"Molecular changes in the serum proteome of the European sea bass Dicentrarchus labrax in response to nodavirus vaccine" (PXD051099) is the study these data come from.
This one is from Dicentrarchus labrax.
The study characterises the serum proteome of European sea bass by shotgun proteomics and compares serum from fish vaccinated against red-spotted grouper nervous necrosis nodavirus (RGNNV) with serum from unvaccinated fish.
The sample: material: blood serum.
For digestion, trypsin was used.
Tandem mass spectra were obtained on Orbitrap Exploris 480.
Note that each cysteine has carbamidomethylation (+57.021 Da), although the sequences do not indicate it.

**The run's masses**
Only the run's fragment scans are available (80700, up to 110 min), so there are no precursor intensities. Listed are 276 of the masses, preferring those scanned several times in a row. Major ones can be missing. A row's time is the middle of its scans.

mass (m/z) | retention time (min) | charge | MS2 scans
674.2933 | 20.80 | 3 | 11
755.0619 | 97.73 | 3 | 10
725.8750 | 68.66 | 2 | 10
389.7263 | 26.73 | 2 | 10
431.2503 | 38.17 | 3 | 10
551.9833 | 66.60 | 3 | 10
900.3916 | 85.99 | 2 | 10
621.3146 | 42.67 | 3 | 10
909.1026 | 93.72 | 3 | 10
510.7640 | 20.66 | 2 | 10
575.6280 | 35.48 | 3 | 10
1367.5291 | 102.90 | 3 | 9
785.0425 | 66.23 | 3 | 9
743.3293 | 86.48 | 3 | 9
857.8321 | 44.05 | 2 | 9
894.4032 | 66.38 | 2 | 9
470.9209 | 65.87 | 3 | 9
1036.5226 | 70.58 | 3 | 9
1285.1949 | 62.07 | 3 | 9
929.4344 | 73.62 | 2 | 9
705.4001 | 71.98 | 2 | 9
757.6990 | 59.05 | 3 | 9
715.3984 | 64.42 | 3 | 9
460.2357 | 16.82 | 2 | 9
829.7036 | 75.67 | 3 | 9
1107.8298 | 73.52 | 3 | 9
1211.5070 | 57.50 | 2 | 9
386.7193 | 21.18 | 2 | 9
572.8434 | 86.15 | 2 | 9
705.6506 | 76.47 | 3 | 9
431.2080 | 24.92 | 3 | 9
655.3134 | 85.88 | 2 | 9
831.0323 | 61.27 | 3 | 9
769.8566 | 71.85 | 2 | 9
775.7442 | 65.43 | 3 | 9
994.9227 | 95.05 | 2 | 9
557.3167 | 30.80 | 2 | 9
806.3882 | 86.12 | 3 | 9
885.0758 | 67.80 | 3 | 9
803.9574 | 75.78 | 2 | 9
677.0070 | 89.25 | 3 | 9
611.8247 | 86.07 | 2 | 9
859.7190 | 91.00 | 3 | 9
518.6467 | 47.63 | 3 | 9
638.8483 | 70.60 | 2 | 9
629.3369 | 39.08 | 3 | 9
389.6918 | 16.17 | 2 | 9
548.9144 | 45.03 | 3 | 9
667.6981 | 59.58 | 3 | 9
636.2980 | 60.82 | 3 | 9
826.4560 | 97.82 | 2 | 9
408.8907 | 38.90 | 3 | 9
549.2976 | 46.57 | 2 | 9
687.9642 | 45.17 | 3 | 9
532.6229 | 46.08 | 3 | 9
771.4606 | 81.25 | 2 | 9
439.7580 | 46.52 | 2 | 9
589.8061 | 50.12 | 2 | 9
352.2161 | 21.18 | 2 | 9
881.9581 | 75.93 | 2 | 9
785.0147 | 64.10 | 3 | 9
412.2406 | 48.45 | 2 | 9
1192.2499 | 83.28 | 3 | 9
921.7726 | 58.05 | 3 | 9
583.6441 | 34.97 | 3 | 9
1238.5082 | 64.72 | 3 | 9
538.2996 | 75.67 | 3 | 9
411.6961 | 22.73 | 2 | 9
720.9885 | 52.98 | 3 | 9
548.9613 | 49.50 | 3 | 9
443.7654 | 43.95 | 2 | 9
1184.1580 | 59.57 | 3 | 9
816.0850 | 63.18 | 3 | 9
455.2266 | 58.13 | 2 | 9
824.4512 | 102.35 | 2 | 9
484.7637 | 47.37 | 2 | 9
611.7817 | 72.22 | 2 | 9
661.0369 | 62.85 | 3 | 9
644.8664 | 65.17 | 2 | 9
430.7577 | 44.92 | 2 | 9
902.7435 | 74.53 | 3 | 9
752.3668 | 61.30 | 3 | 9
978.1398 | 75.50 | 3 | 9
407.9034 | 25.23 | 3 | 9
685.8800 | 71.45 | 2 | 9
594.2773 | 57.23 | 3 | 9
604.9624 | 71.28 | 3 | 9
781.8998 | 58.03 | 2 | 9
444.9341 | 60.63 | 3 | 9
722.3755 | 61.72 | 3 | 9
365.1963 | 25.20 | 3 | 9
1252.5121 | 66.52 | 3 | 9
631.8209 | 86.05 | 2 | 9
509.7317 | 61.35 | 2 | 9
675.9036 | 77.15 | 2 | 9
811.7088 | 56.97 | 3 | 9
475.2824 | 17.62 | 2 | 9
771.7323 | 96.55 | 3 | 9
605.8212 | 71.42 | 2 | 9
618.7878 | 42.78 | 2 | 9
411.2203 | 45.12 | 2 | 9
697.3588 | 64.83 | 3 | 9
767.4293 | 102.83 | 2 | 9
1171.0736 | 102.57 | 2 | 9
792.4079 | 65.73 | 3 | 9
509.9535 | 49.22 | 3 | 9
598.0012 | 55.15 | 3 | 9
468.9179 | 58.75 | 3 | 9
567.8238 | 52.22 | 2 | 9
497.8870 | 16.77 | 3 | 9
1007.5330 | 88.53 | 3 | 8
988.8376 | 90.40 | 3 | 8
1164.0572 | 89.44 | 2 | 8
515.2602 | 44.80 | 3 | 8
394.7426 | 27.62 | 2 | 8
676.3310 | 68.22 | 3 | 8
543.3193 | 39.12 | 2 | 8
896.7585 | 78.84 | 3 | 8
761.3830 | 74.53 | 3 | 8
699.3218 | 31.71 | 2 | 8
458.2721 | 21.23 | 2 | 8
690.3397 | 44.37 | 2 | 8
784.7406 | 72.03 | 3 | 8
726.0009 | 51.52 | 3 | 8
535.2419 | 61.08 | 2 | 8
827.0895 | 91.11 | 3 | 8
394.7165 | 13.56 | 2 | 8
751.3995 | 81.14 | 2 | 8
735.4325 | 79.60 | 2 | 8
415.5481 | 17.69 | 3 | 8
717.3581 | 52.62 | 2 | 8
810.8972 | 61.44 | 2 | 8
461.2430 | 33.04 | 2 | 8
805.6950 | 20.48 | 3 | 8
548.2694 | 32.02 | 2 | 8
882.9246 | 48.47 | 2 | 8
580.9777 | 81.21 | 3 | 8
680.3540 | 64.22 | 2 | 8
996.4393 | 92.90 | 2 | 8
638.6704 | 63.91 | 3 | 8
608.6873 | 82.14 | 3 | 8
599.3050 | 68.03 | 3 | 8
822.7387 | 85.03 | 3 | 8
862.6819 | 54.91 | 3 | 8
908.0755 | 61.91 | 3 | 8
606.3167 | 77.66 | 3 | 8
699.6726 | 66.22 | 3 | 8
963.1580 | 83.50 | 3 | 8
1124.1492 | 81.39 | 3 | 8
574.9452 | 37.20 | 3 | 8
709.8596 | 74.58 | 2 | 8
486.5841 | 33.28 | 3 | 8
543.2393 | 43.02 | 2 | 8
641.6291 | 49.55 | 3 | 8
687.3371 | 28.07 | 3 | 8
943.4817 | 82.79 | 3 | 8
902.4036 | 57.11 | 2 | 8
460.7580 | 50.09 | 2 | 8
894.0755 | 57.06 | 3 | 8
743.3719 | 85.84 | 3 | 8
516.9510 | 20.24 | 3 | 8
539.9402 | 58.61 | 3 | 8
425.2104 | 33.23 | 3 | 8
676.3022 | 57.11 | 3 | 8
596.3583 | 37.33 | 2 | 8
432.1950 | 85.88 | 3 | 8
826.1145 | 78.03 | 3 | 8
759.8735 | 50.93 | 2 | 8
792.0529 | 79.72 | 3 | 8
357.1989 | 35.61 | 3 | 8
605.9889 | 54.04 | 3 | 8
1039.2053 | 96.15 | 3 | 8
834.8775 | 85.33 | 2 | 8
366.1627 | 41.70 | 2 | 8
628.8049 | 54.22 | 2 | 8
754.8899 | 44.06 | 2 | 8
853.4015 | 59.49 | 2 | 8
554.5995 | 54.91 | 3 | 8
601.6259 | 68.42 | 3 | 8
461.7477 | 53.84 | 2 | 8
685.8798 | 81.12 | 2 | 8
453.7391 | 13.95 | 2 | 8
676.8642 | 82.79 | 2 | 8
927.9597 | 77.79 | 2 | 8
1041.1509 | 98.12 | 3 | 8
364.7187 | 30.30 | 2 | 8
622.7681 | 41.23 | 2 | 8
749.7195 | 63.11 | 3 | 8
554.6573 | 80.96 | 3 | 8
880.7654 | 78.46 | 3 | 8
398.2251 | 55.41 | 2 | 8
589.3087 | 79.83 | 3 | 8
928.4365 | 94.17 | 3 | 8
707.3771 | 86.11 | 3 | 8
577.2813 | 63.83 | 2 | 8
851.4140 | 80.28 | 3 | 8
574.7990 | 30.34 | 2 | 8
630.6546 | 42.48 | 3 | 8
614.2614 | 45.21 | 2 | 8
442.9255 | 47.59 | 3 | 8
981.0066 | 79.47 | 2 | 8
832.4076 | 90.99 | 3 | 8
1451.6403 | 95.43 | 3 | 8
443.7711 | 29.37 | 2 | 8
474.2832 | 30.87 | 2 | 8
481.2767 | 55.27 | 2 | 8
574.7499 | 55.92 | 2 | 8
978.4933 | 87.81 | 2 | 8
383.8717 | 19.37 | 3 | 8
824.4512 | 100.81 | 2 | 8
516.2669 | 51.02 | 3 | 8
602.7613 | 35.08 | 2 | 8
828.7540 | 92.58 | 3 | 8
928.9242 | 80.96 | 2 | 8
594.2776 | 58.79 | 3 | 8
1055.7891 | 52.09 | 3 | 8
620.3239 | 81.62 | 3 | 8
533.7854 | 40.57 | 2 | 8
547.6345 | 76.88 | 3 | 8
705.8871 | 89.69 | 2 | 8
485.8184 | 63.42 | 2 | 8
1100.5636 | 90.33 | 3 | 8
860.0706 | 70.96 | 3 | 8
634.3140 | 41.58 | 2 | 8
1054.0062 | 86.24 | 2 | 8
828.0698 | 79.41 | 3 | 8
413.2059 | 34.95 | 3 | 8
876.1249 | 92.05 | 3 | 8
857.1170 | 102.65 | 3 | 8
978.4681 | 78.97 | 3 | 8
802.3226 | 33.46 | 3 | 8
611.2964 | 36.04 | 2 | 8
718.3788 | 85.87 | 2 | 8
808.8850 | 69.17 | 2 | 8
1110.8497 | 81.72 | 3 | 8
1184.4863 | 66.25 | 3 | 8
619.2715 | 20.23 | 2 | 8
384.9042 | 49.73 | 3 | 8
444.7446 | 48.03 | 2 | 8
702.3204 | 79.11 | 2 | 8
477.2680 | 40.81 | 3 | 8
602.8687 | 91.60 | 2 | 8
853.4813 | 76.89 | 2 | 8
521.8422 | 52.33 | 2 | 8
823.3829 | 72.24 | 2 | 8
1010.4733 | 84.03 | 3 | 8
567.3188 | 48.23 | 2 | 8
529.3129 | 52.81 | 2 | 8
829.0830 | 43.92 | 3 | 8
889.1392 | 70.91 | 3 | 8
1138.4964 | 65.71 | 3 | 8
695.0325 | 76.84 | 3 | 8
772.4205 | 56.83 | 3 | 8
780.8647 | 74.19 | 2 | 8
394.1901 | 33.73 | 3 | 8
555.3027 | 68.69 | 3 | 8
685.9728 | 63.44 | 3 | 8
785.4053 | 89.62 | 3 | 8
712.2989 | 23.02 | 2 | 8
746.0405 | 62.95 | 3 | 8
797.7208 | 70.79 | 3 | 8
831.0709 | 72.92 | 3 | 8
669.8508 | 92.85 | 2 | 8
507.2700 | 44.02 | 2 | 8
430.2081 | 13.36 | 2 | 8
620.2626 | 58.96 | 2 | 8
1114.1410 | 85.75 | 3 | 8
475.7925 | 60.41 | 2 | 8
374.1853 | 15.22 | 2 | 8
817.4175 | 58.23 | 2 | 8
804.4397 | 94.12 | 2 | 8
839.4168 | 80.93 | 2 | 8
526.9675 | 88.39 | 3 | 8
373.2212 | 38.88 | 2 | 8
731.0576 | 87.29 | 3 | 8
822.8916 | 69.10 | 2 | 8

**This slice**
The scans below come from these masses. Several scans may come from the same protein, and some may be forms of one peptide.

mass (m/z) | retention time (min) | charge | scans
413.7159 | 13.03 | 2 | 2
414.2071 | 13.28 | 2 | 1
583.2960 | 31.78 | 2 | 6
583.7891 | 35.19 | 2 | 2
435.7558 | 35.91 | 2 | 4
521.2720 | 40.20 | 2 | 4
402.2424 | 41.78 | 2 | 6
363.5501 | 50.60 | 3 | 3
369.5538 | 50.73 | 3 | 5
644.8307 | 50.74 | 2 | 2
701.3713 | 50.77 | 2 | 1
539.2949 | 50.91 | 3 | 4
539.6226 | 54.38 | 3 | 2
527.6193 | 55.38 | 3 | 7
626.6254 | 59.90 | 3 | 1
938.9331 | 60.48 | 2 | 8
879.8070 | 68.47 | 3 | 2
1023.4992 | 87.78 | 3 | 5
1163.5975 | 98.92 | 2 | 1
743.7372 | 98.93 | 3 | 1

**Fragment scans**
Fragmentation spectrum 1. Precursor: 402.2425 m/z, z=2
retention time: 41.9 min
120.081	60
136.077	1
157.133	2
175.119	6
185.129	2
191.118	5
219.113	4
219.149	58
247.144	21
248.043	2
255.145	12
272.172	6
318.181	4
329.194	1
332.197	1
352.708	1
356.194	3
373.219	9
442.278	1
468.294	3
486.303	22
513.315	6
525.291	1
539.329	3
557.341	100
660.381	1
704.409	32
Proposed sequence: VFALTPR
Estimated confidence: confident
Fragment annotation: [(175.119, "y(1) +R"), (272.172, "y(2) +P"), (373.219, "y(3) +T"), (486.303, "y(4) +L"), (557.341, "y(5) +A"), (704.409, "y(6) +F"), (352.708, "y(6)++"), (247.144, "b(2) +VF"), (318.181, "b(3) +A"), (255.145, "y(2)-NH3"), (356.194, "y(3)-NH3"), (468.294, "y(4)-H2O"), (539.329, "y(5)-H2O"), (219.149, "a(2)"), (157.133, "internal AL-CO"), (185.129, "internal AL"), (191.118, "internal FA-CO"), (219.113, "internal FA"), (332.197, "internal FAL"), (120.081, "Imm-F")]

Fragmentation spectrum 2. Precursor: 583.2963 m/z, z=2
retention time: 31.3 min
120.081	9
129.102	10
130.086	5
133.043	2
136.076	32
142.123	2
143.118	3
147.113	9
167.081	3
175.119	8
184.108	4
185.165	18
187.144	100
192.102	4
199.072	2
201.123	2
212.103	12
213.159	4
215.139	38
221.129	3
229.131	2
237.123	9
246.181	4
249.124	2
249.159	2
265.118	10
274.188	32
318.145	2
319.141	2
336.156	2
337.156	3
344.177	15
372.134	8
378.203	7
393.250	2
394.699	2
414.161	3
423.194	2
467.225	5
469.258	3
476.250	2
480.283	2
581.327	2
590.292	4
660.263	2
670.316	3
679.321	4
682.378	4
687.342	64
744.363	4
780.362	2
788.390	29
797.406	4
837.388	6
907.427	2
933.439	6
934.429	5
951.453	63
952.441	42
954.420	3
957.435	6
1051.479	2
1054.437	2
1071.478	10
Proposed sequence: TLYTPNSDVR
Estimated confidence: confident
Fragment annotation: [(175.119, "y(1) +R"), (274.188, "y(2) +V"), (476.250, "y(4) +SD"), (590.292, "y(5) +N"), (687.342, "y(6) +P"), (344.177, "y(6)++"), (788.390, "y(7) +T"), (394.699, "y(7)++"), (951.453, "y(8) +Y"), (215.139, "b(2) +TL"), (378.203, "b(3) +Y"), (670.316, "y(6)-NH3"), (933.439, "y(8)-H2O"), (934.429, "y(8)-NH3"), (467.225, "y(8)-H2O++"), (187.144, "a(2)"), (184.108, "internal PN-CO"), (212.103, "internal PN"), (237.123, "internal YT-CO"), (265.118, "internal YT"), (414.161, "internal PNSD"), (136.076, "Imm-Y")]

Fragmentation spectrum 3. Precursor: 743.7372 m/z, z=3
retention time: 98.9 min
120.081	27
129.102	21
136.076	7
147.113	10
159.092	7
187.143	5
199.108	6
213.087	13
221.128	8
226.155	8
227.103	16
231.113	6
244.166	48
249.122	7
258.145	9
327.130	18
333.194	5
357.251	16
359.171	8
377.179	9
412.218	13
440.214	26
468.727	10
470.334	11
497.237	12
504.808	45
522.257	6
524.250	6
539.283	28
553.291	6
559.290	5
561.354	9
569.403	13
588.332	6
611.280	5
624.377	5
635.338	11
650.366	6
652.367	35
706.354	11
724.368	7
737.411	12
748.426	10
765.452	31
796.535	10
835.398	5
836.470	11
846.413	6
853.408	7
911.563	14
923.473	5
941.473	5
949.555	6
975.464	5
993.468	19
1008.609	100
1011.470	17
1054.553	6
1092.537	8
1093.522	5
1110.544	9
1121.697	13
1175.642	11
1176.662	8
Proposed sequence: SGIFSGKYTLPEIVSFGLWK
Estimated confidence: fairly confident
Fragment annotation: [(147.113, "y(1) +K"), (333.194, "y(2) +W"), (650.366, "y(5) +FGL"), (737.411, "y(6) +S"), (836.470, "y(7) +V"), (949.555, "y(8) +I"), (1175.642, "y(10) +PE"), (588.332, "y(10)++"), (258.145, "b(3) +SGI"), (941.473, "b(9)"), (1054.553, "b(10) +L"), (129.102, "y(1)-H2O"), (923.473, "b(9)-H2O"), (120.081, "Imm-F"), (136.076, "Imm-Y"), (159.092, "Imm-W")]

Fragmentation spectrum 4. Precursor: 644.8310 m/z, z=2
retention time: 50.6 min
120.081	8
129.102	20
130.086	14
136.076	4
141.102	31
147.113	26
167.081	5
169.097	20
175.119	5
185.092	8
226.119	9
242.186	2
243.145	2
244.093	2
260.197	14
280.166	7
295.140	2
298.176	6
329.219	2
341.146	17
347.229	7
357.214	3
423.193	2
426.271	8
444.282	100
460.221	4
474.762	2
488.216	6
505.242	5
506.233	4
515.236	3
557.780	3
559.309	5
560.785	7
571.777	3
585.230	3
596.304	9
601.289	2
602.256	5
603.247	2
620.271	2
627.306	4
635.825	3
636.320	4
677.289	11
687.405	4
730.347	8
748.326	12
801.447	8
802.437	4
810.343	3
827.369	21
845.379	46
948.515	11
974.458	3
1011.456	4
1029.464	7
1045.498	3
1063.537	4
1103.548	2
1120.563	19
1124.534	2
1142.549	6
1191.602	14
Proposed sequence: PAGDFNKDPSIK
Estimated confidence: confident
Fragment annotation: [(147.113, "y(1) +K"), (260.197, "y(2) +I"), (347.229, "y(3) +S"), (444.282, "y(4) +P"), (559.309, "y(5) +D"), (687.405, "y(6) +K"), (801.447, "y(7) +N"), (948.515, "y(8) +F"), (474.762, "y(8)++"), (1063.537, "y(9) +D"), (1120.563, "y(10) +G"), (560.785, "y(10)++"), (1191.602, "y(11) +A"), (596.304, "y(11)++"), (169.097, "b(2) +PA"), (226.119, "b(3) +G"), (341.146, "b(4) +D"), (488.216, "b(5) +F"), (602.256, "b(6) +N"), (730.347, "b(7) +K"), (845.379, "b(8) +D"), (423.193, "b(8)++"), (1029.464, "b(10) +PS"), (515.236, "b(10)++"), (1142.549, "b(11) +I"), (571.777, "b(11)++"), (129.102, "y(1)-H2O"), (130.086, "y(1)-NH3"), (242.186, "y(2)-H2O"), (329.219, "y(3)-H2O"), (426.271, "y(4)-H2O"), (585.230, "b(6)-NH3"), (827.369, "b(8)-H2O"), (1011.456, "b(10)-H2O"), (506.233, "b(10)-H2O++"), (1124.534, "b(11)-H2O"), (141.102, "a(2)"), (460.221, "a(5)"), (635.825, "p-H2O++"), (636.320, "p-NH3++"), (167.081, "internal PS-H2O"), (185.092, "internal PS"), (243.145, "internal NK"), (244.093, "internal AGD"), (280.166, "internal PSI-H2O"), (298.176, "internal PSI"), (505.242, "internal DFNK"), (120.081, "Imm-F")]

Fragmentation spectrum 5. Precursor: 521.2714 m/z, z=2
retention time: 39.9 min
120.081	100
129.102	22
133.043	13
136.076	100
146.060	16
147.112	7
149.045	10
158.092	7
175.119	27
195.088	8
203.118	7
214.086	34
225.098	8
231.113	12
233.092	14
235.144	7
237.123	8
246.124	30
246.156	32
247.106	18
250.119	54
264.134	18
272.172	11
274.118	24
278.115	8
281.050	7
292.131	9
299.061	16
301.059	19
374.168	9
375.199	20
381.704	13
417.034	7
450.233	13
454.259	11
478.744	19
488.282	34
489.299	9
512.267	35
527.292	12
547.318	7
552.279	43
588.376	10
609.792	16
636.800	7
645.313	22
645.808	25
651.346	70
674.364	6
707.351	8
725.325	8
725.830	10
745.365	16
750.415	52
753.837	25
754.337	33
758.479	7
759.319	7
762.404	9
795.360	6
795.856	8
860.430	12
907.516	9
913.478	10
Proposed sequence: QYVYLQ(+0.98)AR
Estimated confidence: confident
Fragment annotation: [(175.119, "y(1) +R"), (246.156, "y(2) +A"), (375.199, "y(3) +Q(+0.98)"), (488.282, "y(4) +L"), (651.346, "y(5) +Y"), (750.415, "y(6) +V"), (913.478, "y(7) +Y"), (292.131, "b(2) +QY"), (158.092, "y(1)-NH3"), (274.118, "b(2)-H2O"), (374.168, "b(3)-NH3"), (264.134, "a(2)"), (512.267, "p-H2O++"), (136.076, "Imm-Y")]

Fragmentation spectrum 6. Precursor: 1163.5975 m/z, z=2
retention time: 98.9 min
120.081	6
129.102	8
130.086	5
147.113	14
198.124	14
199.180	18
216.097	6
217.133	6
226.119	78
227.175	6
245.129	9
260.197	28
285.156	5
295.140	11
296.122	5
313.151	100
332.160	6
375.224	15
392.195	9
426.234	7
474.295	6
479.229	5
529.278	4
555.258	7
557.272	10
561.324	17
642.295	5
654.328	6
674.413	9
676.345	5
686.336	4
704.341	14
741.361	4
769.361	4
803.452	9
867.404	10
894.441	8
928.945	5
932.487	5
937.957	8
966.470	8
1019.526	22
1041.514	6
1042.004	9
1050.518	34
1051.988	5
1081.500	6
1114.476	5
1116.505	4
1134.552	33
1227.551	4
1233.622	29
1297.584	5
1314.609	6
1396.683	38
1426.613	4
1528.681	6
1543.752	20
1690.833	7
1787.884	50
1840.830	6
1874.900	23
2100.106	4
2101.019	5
Proposed sequence: LIPQSPFFYVDSEELSVDIK
Estimated confidence: confident
Fragment annotation: [(147.113, "y(1) +K"), (260.197, "y(2) +I"), (375.224, "y(3) +D"), (474.295, "y(4) +V"), (561.324, "y(5) +S"), (674.413, "y(6) +L"), (803.452, "y(7) +E"), (932.487, "y(8) +E"), (1019.526, "y(9) +S"), (1134.552, "y(10) +D"), (1233.622, "y(11) +V"), (1396.683, "y(12) +Y"), (1543.752, "y(13) +F"), (1690.833, "y(14) +F"), (1787.884, "y(15) +P"), (894.441, "y(15)++"), (1874.900, "y(16) +S"), (937.957, "y(16)++"), (1050.518, "y(18)++ +PQ"), (227.175, "b(2) +LI"), (129.102, "y(1)-H2O"), (130.086, "y(1)-NH3"), (928.945, "y(16)-H2O++"), (1041.514, "y(18)-H2O++"), (1042.004, "y(18)-NH3++"), (199.180, "a(2)"), (198.124, "internal PQ-CO"), (216.097, "internal QS"), (217.133, "internal PF-CO"), (226.119, "internal PQ"), (245.129, "internal PF"), (295.140, "internal PQS-H2O"), (313.151, "internal PQS"), (332.160, "internal SPF"), (392.195, "internal PFF"), (426.234, "internal IPQS"), (479.229, "internal SPFF"), (555.258, "internal PFFY"), (557.272, "internal FFYV"), (654.328, "internal PFFYV"), (704.341, "internal PQSPFF"), (769.361, "internal PFFYVD"), (120.081, "Imm-F")]

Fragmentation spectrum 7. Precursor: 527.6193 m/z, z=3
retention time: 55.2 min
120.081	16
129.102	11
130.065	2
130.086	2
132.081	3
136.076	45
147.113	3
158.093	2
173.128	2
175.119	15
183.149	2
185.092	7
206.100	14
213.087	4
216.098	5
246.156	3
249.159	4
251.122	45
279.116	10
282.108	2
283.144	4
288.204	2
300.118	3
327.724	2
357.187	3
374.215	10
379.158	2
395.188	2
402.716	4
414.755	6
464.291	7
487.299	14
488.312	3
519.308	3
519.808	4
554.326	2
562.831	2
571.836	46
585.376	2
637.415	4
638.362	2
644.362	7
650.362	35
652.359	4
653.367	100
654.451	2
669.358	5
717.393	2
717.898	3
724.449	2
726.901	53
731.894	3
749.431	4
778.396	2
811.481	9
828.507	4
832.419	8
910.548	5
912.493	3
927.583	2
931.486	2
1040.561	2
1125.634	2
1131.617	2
Proposed sequence: DPSIKQYVYLQAR
Estimated confidence: confident
Fragment annotation: [(175.119, "y(1) +R"), (246.156, "y(2) +A"), (374.215, "y(3) +Q"), (487.299, "y(4) +L"), (650.362, "y(5) +Y"), (749.431, "y(6) +V"), (912.493, "y(7) +Y"), (1040.561, "y(8) +Q"), (213.087, "b(2) +DP"), (300.118, "b(3) +S"), (669.358, "b(6) +IKQ"), (832.419, "b(7) +Y"), (931.486, "b(8) +V"), (158.093, "y(1)-NH3"), (357.187, "y(3)-NH3"), (282.108, "b(3)-H2O"), (395.188, "b(4)-H2O"), (185.092, "a(2)"), (554.326, "internal PSIKQ"), (717.393, "internal PSIKQY"), (136.076, "Imm-Y")]

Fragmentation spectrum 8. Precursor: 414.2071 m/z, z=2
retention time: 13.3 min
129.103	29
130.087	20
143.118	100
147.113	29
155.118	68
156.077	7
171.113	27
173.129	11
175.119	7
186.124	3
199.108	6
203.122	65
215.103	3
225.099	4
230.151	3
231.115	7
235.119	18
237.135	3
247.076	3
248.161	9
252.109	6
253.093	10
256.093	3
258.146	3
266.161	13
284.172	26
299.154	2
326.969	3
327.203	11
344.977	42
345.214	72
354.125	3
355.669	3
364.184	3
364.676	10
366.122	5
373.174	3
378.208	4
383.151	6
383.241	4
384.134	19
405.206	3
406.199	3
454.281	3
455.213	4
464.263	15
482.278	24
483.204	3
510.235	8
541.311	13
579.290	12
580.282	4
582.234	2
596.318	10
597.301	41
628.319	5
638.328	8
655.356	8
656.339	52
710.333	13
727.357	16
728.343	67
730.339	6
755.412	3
Proposed sequence: VMN(+0.98)HPTK
Estimated confidence: confident
Fragment annotation: [(147.113, "y(1) +K"), (248.161, "y(2) +T"), (345.214, "y(3) +P"), (482.278, "y(4) +H"), (597.301, "y(5) +N(+0.98)"), (299.154, "y(5)++"), (728.343, "y(6) +M"), (364.676, "y(6)++"), (231.115, "b(2) +VM"), (483.204, "b(4) +N(+0.98)H"), (129.103, "y(1)-H2O"), (130.087, "y(1)-NH3"), (230.151, "y(2)-H2O"), (327.203, "y(3)-H2O"), (464.263, "y(4)-H2O"), (579.290, "y(5)-H2O"), (710.333, "y(6)-H2O"), (355.669, "y(6)-H2O++"), (203.122, "a(2)"), (405.206, "p-H2O++"), (171.113, "internal PT-CO"), (199.108, "internal PT"), (225.099, "internal N(+0.98)H-CO"), (235.119, "internal HP"), (247.076, "internal MN(+0.98)"), (253.093, "internal N(+0.98)H"), (384.134, "internal MN(+0.98)H")]

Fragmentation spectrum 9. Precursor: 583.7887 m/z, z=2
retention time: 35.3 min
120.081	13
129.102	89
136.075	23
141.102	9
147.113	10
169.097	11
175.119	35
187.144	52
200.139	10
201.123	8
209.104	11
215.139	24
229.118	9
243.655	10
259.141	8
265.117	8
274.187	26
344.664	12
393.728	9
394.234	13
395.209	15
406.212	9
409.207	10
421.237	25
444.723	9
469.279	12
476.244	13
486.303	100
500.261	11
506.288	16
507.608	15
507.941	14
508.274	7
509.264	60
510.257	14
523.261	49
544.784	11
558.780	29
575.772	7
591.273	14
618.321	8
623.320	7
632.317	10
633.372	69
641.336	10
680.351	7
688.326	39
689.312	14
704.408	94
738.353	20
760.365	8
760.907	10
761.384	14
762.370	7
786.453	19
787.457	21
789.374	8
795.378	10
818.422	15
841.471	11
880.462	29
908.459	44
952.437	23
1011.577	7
Relative to scan 2, this peptide measures about 0.98 Da heavier. Recurring here: that scan's b(2), y(1), y(2) and y(4). Moved by the same mass, divided by the ion's charge: scan 2's y(5) to 591.273, y(6) to 688.326, y(6)++ to 344.664, y(7) to 789.374, y(8) to 952.437.
Proposed sequence: TLYTPN(+0.98)SDVR
Estimated confidence: confident
Fragment annotation: [(175.119, "y(1) +R"), (274.187, "y(2) +V"), (476.244, "y(4) +SD"), (591.273, "y(5) +N(+0.98)"), (688.326, "y(6) +P"), (344.664, "y(6)++"), (789.374, "y(7) +T"), (952.437, "y(8) +Y"), (215.139, "b(2) +TL"), (187.144, "a(2)"), (136.075, "Imm-Y")]

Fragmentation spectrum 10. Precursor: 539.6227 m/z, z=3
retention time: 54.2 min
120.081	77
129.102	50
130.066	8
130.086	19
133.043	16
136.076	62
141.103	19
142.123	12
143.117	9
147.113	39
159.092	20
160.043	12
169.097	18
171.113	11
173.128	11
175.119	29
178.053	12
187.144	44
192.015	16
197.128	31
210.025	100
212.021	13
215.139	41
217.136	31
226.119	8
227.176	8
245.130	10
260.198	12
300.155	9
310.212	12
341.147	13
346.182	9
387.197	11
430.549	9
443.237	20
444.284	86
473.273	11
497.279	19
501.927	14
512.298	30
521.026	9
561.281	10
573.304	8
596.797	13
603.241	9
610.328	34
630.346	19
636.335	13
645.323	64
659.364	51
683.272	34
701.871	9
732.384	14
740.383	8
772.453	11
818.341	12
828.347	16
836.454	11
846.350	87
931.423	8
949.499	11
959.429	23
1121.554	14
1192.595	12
Compared with scan 4, the neutral mass is about 328.20 Da heavier. Shared peaks include scan 4's y(1), y(2) and y(4).
Proposed sequence: LTIPAGDFN(+0.98)KDPSIK
Estimated confidence: fairly confident
Fragment annotation: [(147.113, "y(1) +K"), (260.198, "y(2) +I"), (444.284, "y(4) +PS"), (949.499, "y(8)"), (1121.554, "y(10) +GD"), (561.281, "y(10)++"), (1192.595, "y(11) +A"), (596.797, "y(11)++"), (645.323, "y(12)++ +P"), (430.549, "y(12)+++"), (701.871, "y(13)++ +I"), (501.927, "y(14)+++ +T"), (215.139, "b(2) +LT"), (129.102, "y(1)-H2O"), (130.086, "y(1)-NH3"), (197.128, "b(2)-H2O"), (310.212, "b(3)-H2O"), (187.144, "a(2)"), (226.119, "internal PAG"), (341.147, "internal PAGD"), (603.241, "internal PAGDFN(+0.98)"), (120.081, "Imm-F")]

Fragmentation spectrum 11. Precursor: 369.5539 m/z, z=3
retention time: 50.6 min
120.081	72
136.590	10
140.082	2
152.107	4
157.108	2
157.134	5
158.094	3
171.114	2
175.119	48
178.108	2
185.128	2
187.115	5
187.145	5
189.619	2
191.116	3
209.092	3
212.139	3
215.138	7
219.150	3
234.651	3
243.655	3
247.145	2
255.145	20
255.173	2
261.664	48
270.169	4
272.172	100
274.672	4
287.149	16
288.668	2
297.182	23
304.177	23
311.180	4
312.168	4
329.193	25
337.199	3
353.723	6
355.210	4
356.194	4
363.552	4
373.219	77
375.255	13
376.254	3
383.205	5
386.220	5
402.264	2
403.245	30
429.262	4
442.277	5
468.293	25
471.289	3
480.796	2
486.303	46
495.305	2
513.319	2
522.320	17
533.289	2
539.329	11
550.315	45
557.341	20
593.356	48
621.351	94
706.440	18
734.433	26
Relative to scan 1, the neutral mass is about 303.17 Da heavier. The peaks in common include scan 1's y(1), y(2), y(3), y(4) and y(5). Moved by the same mass: that scan's b(2) to 550.315 (b(4) here), b(3) to 621.351 (b(5) here).
Proposed sequence: FRVFALTPR
Estimated confidence: confident
Fragment annotation: [(175.119, "y(1) +R"), (272.172, "y(2) +P"), (136.590, "y(2)++"), (373.219, "y(3) +T"), (187.115, "y(3)++"), (486.303, "y(4) +L"), (243.655, "y(4)++"), (557.341, "y(5) +A"), (304.177, "b(2) +FR"), (403.245, "b(3) +V"), (550.315, "b(4) +F"), (621.351, "b(5) +A"), (311.180, "b(5)++"), (734.433, "b(6) +L"), (157.108, "y(1)-H2O"), (158.094, "y(1)-NH3"), (255.145, "y(2)-NH3"), (355.210, "y(3)-H2O"), (356.194, "y(3)-NH3"), (178.108, "y(3)-H2O++"), (468.293, "y(4)-H2O"), (234.651, "y(4)-H2O++"), (539.329, "y(5)-H2O"), (270.169, "y(5)-H2O++"), (471.289, "y(8)-H2O++"), (287.149, "b(2)-NH3"), (386.220, "b(3)-NH3"), (533.289, "b(4)-NH3"), (522.320, "a(4)"), (593.356, "a(5)"), (706.440, "a(6)"), (363.552, "p-H2O+++"), (157.134, "internal AL-CO"), (185.128, "internal AL"), (187.145, "internal LT-CO"), (215.138, "internal LT"), (219.150, "internal VF-CO"), (247.145, "internal VF"), (120.081, "Imm-F")]

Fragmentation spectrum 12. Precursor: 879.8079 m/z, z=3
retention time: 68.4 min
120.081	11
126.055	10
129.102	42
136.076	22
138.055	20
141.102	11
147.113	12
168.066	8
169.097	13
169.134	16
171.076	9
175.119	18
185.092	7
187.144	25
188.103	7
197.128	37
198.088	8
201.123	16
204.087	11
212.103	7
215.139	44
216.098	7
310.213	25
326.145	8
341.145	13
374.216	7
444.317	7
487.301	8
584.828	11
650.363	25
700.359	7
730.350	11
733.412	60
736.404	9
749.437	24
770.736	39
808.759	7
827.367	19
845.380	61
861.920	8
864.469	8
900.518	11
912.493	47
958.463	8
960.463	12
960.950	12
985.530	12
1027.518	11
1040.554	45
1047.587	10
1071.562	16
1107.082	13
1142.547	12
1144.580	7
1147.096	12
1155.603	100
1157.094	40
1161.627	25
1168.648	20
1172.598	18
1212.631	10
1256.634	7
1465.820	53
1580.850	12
Compared with scan 7, this peptide measures about 1056.57 Da heavier. Shared peaks include scan 7's y(1), y(3), y(4), y(5), y(6), y(7) and y(8).
Proposed sequence: LTIPAGDFNKDPSIKQYVYLQAR
Estimated confidence: confident
Fragment annotation: [(175.119, "y(1) +R"), (374.216, "y(3) +QA"), (487.301, "y(4) +L"), (650.363, "y(5) +Y"), (749.437, "y(6) +V"), (912.493, "y(7) +Y"), (1040.554, "y(8) +Q"), (1168.648, "y(9) +K"), (584.828, "y(9)++"), (1465.820, "y(12) +PSI"), (733.412, "y(12)++"), (1580.850, "y(13) +D"), (985.530, "y(16)++ +FNK"), (1071.562, "y(18)++ +GD"), (1107.082, "y(19)++ +A"), (1155.603, "y(20)++ +P"), (770.736, "y(20)+++"), (215.139, "b(2) +LT"), (1172.598, "b(11)"), (1147.096, "y(20)-NH3++"), (197.128, "b(2)-H2O"), (310.213, "b(3)-H2O"), (187.144, "a(2)"), (141.102, "internal PA-CO"), (169.097, "internal PA"), (185.092, "internal PS"), (201.123, "internal SI"), (341.145, "internal PAGD"), (120.081, "Imm-F"), (136.076, "Imm-Y")]

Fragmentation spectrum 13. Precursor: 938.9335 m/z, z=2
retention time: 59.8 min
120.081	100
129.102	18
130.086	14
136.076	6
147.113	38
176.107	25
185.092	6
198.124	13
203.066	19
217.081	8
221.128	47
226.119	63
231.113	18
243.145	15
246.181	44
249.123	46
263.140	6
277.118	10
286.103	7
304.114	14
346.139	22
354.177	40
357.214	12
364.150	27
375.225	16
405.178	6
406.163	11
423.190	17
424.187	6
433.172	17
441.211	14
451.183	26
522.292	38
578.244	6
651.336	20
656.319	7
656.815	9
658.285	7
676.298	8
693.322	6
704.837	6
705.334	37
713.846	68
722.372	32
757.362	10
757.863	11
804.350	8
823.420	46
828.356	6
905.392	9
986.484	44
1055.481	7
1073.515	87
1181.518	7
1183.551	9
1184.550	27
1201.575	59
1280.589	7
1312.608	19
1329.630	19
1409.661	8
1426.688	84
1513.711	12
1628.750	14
Proposed sequence: FTDSPQQSYTAEFEVK
Estimated confidence: confident
Fragment annotation: [(147.113, "y(1) +K"), (246.181, "y(2) +V"), (375.225, "y(3) +E"), (522.292, "y(4) +F"), (651.336, "y(5) +E"), (722.372, "y(6) +A"), (823.420, "y(7) +T"), (986.484, "y(8) +Y"), (1073.515, "y(9) +S"), (1201.575, "y(10) +Q"), (1329.630, "y(11) +Q"), (1426.688, "y(12) +P"), (713.846, "y(12)++"), (1513.711, "y(13) +S"), (757.362, "y(13)++"), (1628.750, "y(14) +D"), (249.123, "b(2) +FT"), (364.150, "b(3) +D"), (451.183, "b(4) +S"), (676.298, "b(6) +PQ"), (804.350, "b(7) +Q"), (129.102, "y(1)-H2O"), (130.086, "y(1)-NH3"), (357.214, "y(3)-H2O"), (1184.550, "y(10)-NH3"), (1312.608, "y(11)-NH3"), (656.319, "y(11)-H2O++"), (1409.661, "y(12)-NH3"), (704.837, "y(12)-H2O++"), (231.113, "b(2)-H2O"), (346.139, "b(3)-H2O"), (433.172, "b(4)-H2O"), (658.285, "b(6)-H2O"), (221.128, "a(2)"), (423.190, "a(4)"), (185.092, "internal SP"), (198.124, "internal PQ-CO"), (203.066, "internal DS"), (217.081, "internal TD"), (226.119, "internal PQ"), (277.118, "internal EF"), (286.103, "internal TDS-H2O"), (304.114, "internal TDS"), (354.177, "internal PQQ"), (406.163, "internal EFE"), (441.211, "internal SPQQ"), (120.081, "Imm-F"), (136.076, "Imm-Y"), (656.815, "y(11)-H2O++ isotope"), (757.863, "y(13)++ isotope")]

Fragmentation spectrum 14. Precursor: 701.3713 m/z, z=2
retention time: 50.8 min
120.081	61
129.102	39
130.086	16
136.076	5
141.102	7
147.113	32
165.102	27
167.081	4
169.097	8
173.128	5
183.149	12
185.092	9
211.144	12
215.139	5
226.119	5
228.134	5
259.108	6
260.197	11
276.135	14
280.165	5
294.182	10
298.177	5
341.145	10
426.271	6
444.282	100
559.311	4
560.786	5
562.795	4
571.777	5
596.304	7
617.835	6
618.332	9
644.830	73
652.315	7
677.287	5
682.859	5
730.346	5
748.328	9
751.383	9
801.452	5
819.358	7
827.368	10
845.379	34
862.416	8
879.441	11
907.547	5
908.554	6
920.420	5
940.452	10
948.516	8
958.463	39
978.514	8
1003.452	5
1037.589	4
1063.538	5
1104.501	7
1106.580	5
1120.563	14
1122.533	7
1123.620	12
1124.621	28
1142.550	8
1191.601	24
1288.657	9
Against scan 4, the neutral mass is about 113.08 Da heavier. The peaks in common include that scan's y(5), y(7), y(8), y(9), y(10), y(10)++, y(11) and y(11)++. Shifted by that mass, divided by the ion's charge: that scan's b(8) to 958.463 (b(9) here), b(10) to 1142.550 (b(11) here), b(10)++ to 571.777 (b(11)++ here).
Proposed sequence: IPAGDFNKDPSIK
Estimated confidence: confident
Fragment annotation: [(147.113, "y(1) +K"), (260.197, "y(2) +I"), (444.282, "y(4) +PS"), (559.311, "y(5) +D"), (801.452, "y(7) +NK"), (948.516, "y(8) +F"), (1063.538, "y(9) +D"), (1120.563, "y(10) +G"), (560.786, "y(10)++"), (1191.601, "y(11) +A"), (596.304, "y(11)++"), (1288.657, "y(12) +P"), (644.830, "y(12)++"), (211.144, "b(2) +IP"), (958.463, "b(9)"), (1142.550, "b(11) +PS"), (571.777, "b(11)++"), (129.102, "y(1)-H2O"), (130.086, "y(1)-NH3"), (426.271, "y(4)-H2O"), (940.452, "b(9)-H2O"), (183.149, "a(2)"), (141.102, "internal PA-CO"), (167.081, "internal PS-H2O"), (169.097, "internal PA"), (185.092, "internal PS"), (226.119, "internal PAG"), (280.165, "internal PSI-H2O"), (298.177, "internal PSI"), (341.145, "internal PAGD"), (120.081, "Imm-F")]

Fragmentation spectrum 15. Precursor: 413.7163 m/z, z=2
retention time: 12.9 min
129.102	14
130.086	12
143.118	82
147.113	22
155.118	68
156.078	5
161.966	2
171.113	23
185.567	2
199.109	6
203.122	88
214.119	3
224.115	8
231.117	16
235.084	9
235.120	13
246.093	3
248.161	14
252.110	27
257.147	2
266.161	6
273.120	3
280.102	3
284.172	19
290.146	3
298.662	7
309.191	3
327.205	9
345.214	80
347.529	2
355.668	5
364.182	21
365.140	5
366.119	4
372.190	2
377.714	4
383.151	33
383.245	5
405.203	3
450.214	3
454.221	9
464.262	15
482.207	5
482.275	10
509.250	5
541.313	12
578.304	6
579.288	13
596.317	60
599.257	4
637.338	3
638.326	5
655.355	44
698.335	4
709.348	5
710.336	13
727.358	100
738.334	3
Relative to scan 8, the neutral mass is about 0.98 Da lighter. Recurring here: scan 8's b(2), y(1), y(2), y(3) and y(4). Moved by the same mass, divided by the ion's charge: that scan's y(5) to 596.317, y(5)++ to 298.662, y(6) to 727.358, y(6)++ to 364.182.
Proposed sequence: VMNHPTK
Estimated confidence: confident
Fragment annotation: [(147.113, "y(1) +K"), (248.161, "y(2) +T"), (345.214, "y(3) +P"), (482.275, "y(4) +H"), (596.317, "y(5) +N"), (298.662, "y(5)++"), (727.358, "y(6) +M"), (364.182, "y(6)++"), (231.117, "b(2) +VM"), (129.102, "y(1)-H2O"), (130.086, "y(1)-NH3"), (327.205, "y(3)-H2O"), (464.262, "y(4)-H2O"), (578.304, "y(5)-H2O"), (579.288, "y(5)-NH3"), (290.146, "y(5)-NH3++"), (709.348, "y(6)-H2O"), (710.336, "y(6)-NH3"), (355.668, "y(6)-NH3++"), (203.122, "a(2)"), (405.203, "p-NH3++"), (171.113, "internal PT-CO"), (199.109, "internal PT"), (224.115, "internal NH-CO"), (235.120, "internal HP"), (246.093, "internal MN"), (252.110, "internal NH"), (383.151, "internal MNH"), (450.214, "internal NHPT")]

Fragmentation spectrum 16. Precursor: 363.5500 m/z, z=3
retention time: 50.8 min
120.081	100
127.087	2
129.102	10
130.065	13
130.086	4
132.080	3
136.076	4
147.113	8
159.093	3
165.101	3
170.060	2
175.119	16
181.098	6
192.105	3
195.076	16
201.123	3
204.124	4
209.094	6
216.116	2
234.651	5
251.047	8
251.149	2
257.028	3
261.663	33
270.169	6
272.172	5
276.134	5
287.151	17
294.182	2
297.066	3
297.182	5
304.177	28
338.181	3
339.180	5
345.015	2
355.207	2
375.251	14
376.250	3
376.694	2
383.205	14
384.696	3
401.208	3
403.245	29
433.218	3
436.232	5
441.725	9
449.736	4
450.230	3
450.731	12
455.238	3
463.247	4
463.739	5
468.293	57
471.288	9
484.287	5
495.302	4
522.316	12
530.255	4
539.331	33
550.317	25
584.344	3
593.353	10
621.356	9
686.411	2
Against scan 11, the neutral mass is about 18.01 Da lighter. The peaks in common include scan 11's b(2), b(3), b(4), b(5), y(1) and y(2). Shifted by that mass, divided by the ion's charge: scan 11's y(3) to 355.207, y(4) to 468.293, y(4)++ to 234.651, y(5) to 539.331.
Proposed sequence: FRVFALT(-18.01)PR
Estimated confidence: fairly confident
Fragment annotation: [(175.119, "y(1) +R"), (272.172, "y(2) +P"), (355.207, "y(3) +T(-18.01)"), (468.293, "y(4) +L"), (234.651, "y(4)++"), (539.331, "y(5) +A"), (270.169, "y(5)++"), (471.288, "y(8)++ +RVF"), (304.177, "b(2) +FR"), (403.245, "b(3) +V"), (550.317, "b(4) +F"), (621.356, "b(5) +A"), (338.181, "y(3)-NH3"), (287.151, "b(2)-NH3"), (375.251, "a(3)"), (522.316, "a(4)"), (593.353, "a(5)"), (181.098, "internal T(-18.01)P"), (294.182, "internal LT(-18.01)P"), (120.081, "Imm-F")]

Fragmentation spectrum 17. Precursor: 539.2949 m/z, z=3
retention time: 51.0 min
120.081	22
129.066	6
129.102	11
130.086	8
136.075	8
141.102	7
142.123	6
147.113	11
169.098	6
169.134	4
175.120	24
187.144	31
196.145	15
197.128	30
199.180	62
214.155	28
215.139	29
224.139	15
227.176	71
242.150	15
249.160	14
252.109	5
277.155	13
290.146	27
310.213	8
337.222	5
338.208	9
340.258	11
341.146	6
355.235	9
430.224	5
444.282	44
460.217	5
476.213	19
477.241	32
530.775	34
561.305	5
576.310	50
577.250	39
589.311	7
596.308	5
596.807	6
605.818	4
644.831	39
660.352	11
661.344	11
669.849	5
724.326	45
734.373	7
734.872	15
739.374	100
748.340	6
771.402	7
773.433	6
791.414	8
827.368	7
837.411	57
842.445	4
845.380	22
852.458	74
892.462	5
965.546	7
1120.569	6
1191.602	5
Relative to scan 10, this peptide measures about 0.98 Da lighter. Recurring here: scan 10's b(2), y(1) and y(4). Moved by the same mass, divided by the ion's charge: that scan's y(10) to 1120.569, y(11) to 1191.602, y(11)++ to 596.308, y(12)++ to 644.831, y(12)+++ to 430.224.
Proposed sequence: LTIPAGDFNKDPSIK
Estimated confidence: fairly confident
Fragment annotation: [(147.113, "y(1) +K"), (444.282, "y(4) +PSI"), (1120.569, "y(10)"), (1191.602, "y(11) +A"), (596.308, "y(11)++"), (644.831, "y(12)++ +P"), (430.224, "y(12)+++"), (215.139, "b(2) +LT"), (129.102, "y(1)-H2O"), (130.086, "y(1)-NH3"), (197.128, "b(2)-H2O"), (310.213, "b(3)-H2O"), (187.144, "a(2)"), (120.081, "Imm-F"), (596.807, "y(11)++ isotope")]
Probable second peptide in the scan: LLIYVTSNR [z=2] - y(1) 175.120, b(2) 227.176, b(3) 340.258, y(4) 477.241, y(5) 576.310, y(6) 739.374, y(7) 852.458, y(8) 965.546

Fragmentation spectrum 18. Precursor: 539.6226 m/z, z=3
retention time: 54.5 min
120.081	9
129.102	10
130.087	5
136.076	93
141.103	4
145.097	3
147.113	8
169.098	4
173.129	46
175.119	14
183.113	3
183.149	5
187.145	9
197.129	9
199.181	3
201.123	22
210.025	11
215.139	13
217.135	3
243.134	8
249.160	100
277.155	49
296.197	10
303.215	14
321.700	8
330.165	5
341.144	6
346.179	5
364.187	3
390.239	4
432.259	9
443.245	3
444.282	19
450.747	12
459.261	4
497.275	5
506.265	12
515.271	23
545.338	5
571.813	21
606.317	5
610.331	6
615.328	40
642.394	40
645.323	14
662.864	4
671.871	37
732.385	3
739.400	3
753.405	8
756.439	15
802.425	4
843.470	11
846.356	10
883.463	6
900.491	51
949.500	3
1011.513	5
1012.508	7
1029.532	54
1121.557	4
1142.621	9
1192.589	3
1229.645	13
The same precursor as scan 10 and at about the same time. The peaks in common include that scan's b(2), y(1), y(4), y(8), y(10), y(11) and y(12)++.
Proposed sequence: LTIPAGDFN(+0.98)KDPSIK
Estimated confidence: fairly confident
Fragment annotation: [(147.113, "y(1) +K"), (444.282, "y(4) +PSI"), (802.425, "y(7) +N(+0.98)KD"), (949.500, "y(8) +F"), (1121.557, "y(10) +GD"), (1192.589, "y(11) +A"), (645.323, "y(12)++ +P"), (215.139, "b(2) +LT"), (129.102, "y(1)-H2O"), (130.087, "y(1)-NH3"), (197.129, "b(2)-H2O"), (187.145, "a(2)"), (120.081, "Imm-F")]

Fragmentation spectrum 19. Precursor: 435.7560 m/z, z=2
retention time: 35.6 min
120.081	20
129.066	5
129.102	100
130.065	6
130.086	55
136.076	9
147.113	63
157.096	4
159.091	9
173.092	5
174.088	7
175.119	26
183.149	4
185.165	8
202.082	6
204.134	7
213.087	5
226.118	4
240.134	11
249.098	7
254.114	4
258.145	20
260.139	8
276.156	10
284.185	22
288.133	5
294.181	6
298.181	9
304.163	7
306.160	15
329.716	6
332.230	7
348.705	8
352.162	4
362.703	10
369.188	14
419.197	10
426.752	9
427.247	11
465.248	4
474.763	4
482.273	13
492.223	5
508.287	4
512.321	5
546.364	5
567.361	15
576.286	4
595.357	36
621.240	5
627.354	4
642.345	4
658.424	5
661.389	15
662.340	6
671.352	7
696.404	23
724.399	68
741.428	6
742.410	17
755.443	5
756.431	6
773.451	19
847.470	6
Proposed sequence: PDRLLEK
Estimated confidence: confident
Fragment annotation: [(147.113, "y(1) +K"), (276.156, "y(2) +E"), (658.424, "y(5) +RLL"), (329.716, "y(5)++"), (773.451, "y(6) +D"), (213.087, "b(2) +PD"), (369.188, "b(3) +R"), (482.273, "b(4) +L"), (595.357, "b(5) +L"), (298.181, "b(5)++"), (724.399, "b(6) +E"), (362.703, "b(6)++"), (129.102, "y(1)-H2O"), (130.086, "y(1)-NH3"), (258.145, "y(2)-H2O"), (755.443, "y(6)-H2O"), (756.431, "y(6)-NH3"), (352.162, "b(3)-NH3"), (465.248, "b(4)-NH3"), (567.361, "a(5)"), (696.404, "a(6)"), (426.752, "p-H2O++"), (427.247, "p-NH3++"), (512.321, "internal RLLE")]

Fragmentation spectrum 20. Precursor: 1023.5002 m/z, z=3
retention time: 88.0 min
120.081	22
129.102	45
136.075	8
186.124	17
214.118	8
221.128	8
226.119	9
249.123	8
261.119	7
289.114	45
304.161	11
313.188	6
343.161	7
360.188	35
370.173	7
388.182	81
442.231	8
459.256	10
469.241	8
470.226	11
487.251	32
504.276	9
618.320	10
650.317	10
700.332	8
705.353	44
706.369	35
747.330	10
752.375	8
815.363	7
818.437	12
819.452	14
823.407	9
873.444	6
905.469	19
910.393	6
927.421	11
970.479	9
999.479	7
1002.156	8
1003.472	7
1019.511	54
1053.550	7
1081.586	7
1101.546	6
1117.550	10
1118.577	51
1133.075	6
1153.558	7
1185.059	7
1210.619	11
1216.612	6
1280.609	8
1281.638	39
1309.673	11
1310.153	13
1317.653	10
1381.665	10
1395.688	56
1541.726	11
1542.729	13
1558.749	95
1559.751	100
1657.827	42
Proposed sequence: FTDSPQQSYTAEFEVKEYVLPSFEVK
Estimated confidence: fairly confident
Fragment annotation: [(706.369, "y(6)"), (819.452, "y(7) +L"), (1081.586, "y(9) +YV"), (1210.619, "y(10) +E"), (1133.075, "y(19)++"), (1309.673, "y(22)++ +PQQ"), (249.123, "b(2) +FT"), (129.102, "y(1)-H2O"), (504.276, "y(4)-H2O"), (221.128, "a(2)"), (120.081, "Imm-F"), (136.075, "Imm-Y")]

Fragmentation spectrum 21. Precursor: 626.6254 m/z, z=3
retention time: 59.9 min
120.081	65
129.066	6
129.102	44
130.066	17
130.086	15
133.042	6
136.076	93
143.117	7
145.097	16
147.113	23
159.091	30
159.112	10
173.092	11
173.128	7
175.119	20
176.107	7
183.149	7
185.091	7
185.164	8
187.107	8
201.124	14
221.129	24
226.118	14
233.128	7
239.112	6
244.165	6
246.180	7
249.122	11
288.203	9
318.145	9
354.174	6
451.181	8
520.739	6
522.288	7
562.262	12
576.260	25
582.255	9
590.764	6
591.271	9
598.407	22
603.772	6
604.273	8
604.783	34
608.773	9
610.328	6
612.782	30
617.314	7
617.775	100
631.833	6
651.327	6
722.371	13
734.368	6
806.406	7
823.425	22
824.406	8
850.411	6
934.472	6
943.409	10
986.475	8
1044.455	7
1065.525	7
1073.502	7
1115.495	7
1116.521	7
Proposed sequence: FTDSPQQSYTAEFEVK via the M+1 peak
Estimated confidence: confident
Fragment annotation: [(147.113, "y(1) +K"), (246.180, "y(2) +V"), (522.288, "y(4) +FE"), (651.327, "y(5) +E"), (722.371, "y(6) +A"), (823.425, "y(7) +T"), (986.475, "y(8) +Y"), (1073.502, "y(9) +S"), (249.122, "b(2) +FT"), (451.181, "b(4) +DS"), (129.102, "y(1)-H2O"), (130.086, "y(1)-NH3"), (806.406, "y(7)-NH3"), (221.129, "a(2)"), (354.174, "internal PQQ"), (604.273, "internal PQQSY"), (120.081, "Imm-F"), (136.076, "Imm-Y")]

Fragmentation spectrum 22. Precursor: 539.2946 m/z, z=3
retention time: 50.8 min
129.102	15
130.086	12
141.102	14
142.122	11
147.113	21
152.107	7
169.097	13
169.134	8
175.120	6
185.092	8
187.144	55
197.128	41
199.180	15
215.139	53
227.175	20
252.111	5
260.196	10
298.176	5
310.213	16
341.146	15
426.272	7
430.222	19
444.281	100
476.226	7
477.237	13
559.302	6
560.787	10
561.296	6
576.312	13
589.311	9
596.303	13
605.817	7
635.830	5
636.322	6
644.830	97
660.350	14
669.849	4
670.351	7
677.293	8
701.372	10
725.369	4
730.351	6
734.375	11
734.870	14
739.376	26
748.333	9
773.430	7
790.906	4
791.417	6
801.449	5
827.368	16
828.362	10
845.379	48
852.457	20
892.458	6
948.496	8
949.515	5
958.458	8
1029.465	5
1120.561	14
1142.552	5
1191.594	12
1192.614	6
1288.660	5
The same precursor as scan 17 and at about the same time. The peaks in common include that scan's b(2), y(1), y(4), y(10), y(11), y(11)++, y(12)++ and y(12)+++.
Proposed sequence: LTIPAGDFNKDPSIK
Estimated confidence: confident
Fragment annotation: [(147.113, "y(1) +K"), (260.196, "y(2) +I"), (444.281, "y(4) +PS"), (559.302, "y(5) +D"), (801.449, "y(7) +NK"), (1120.561, "y(10) +GDF"), (560.787, "y(10)++"), (1191.594, "y(11) +A"), (596.303, "y(11)++"), (1288.660, "y(12) +P"), (644.830, "y(12)++"), (430.222, "y(12)+++"), (701.372, "y(13)++ +I"), (215.139, "b(2) +LT"), (129.102, "y(1)-H2O"), (130.086, "y(1)-NH3"), (426.272, "y(4)-H2O"), (635.830, "y(12)-H2O++"), (636.322, "y(12)-NH3++"), (197.128, "b(2)-H2O"), (310.213, "b(3)-H2O"), (187.144, "a(2)"), (141.102, "internal PA-CO"), (169.097, "internal PA"), (185.092, "internal PS"), (298.176, "internal PSI"), (341.146, "internal PAGD")]

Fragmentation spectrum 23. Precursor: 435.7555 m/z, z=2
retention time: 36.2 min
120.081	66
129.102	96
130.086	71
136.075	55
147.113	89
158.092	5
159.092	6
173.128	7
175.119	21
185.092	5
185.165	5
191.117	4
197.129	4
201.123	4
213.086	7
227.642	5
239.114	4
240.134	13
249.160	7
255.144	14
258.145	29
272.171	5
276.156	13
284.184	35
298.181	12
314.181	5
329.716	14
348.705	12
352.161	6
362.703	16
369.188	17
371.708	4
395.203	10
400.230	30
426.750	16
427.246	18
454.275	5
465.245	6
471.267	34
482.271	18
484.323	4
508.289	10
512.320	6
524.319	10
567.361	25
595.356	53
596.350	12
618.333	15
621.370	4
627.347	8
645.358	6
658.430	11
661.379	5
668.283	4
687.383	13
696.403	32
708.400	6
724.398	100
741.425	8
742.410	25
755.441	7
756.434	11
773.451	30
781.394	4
The same precursor as scan 19. Shared peaks include that scan's b(5)++, b(6), b(6)++, y(1), y(2), y(5), y(5)++ and y(6).
Proposed sequence: PDRLLEK
Estimated confidence: confident
Fragment annotation: [(147.113, "y(1) +K"), (276.156, "y(2) +E"), (658.430, "y(5) +RLL"), (329.716, "y(5)++"), (773.451, "y(6) +D"), (213.086, "b(2) +PD"), (369.188, "b(3) +R"), (482.271, "b(4) +L"), (595.356, "b(5) +L"), (298.181, "b(5)++"), (724.398, "b(6) +E"), (362.703, "b(6)++"), (129.102, "y(1)-H2O"), (130.086, "y(1)-NH3"), (258.145, "y(2)-H2O"), (755.441, "y(6)-H2O"), (352.161, "b(3)-NH3"), (465.245, "b(4)-NH3"), (185.092, "a(2)"), (454.275, "a(4)"), (567.361, "a(5)"), (696.403, "a(6)"), (426.750, "p-H2O++"), (427.246, "p-NH3++"), (512.320, "internal RLLE")]

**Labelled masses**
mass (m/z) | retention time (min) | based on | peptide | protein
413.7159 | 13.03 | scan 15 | VMNHPTK | Complement C3 (A0A8C4HN87)
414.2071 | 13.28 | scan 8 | VMN(+0.98)HPTK | Complement C3 (A0A8C4HN87)
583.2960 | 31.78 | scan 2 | TLYTPNSDVR | Complement C3 (A0A8C4HN87)
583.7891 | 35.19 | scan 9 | TLYTPN(+0.98)SDVR | Complement C3 (A0A8C4HN87)
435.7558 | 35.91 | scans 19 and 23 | PDRLLEK | Complement C3 (A0A8C4HN87)
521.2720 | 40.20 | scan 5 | QYVYLQ(+0.98)AR | Complement C3 (A0A8C4HN87)
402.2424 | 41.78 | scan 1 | VFALTPR | Complement C3 (A0A8C4HN87)
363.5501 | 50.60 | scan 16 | FRVFALT(-18.01)PR | Complement C3 (A0A8C4HN87)
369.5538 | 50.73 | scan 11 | FRVFALTPR | Complement C3 (A0A8C4HN87)
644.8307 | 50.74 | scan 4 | PAGDFNKDPSIK | Complement C3 (A0A8C4HN87)
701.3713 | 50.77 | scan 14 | IPAGDFNKDPSIK | Complement C3 (A0A8C4HN87)
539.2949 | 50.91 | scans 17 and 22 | LTIPAGDFNKDPSIK | Complement C3 (A0A8C4HN87)
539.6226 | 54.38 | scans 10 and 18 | LTIPAGDFN(+0.98)KDPSIK | Complement C3 (A0A8C4HN87)
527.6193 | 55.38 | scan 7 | DPSIKQYVYLQAR | Complement C3 (A0A8C4HN87)
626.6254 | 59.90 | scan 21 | FTDSPQQSYTAEFEVK via the M+1 peak | Complement C3 (A0A8C4HN87)
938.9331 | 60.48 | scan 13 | FTDSPQQSYTAEFEVK | Complement C3 (A0A8C4HN87)
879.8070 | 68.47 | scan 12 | LTIPAGDFNKDPSIKQYVYLQAR | Complement C3 (A0A8C4HN87)
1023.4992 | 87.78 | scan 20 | FTDSPQQSYTAEFEVKEYVLPSFEVK | Complement C3 (A0A8C4HN87)
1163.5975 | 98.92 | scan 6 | LIPQSPFFYVDSEELSVDIK | Complement C3 (A0A8C4HN87)
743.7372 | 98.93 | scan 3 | SGIFSGKYTLPEIVSFGLWK | Complement C3 (A0A8C4HN87)

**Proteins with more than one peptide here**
- Scans 1, 2, 3, 4, 5, 6, 7, 8, 9, 10, 11, 12, 13, 14, 15, 16, 17, 18, 19, 20, 21, 22 and 23: 15 peptides of Complement C3 (LOC127354389, A0A8C4HN87). These scans cover residues 61-67, 90-112, 114-120, 138-156, 190-209 and 214-259 of its 1641 residues.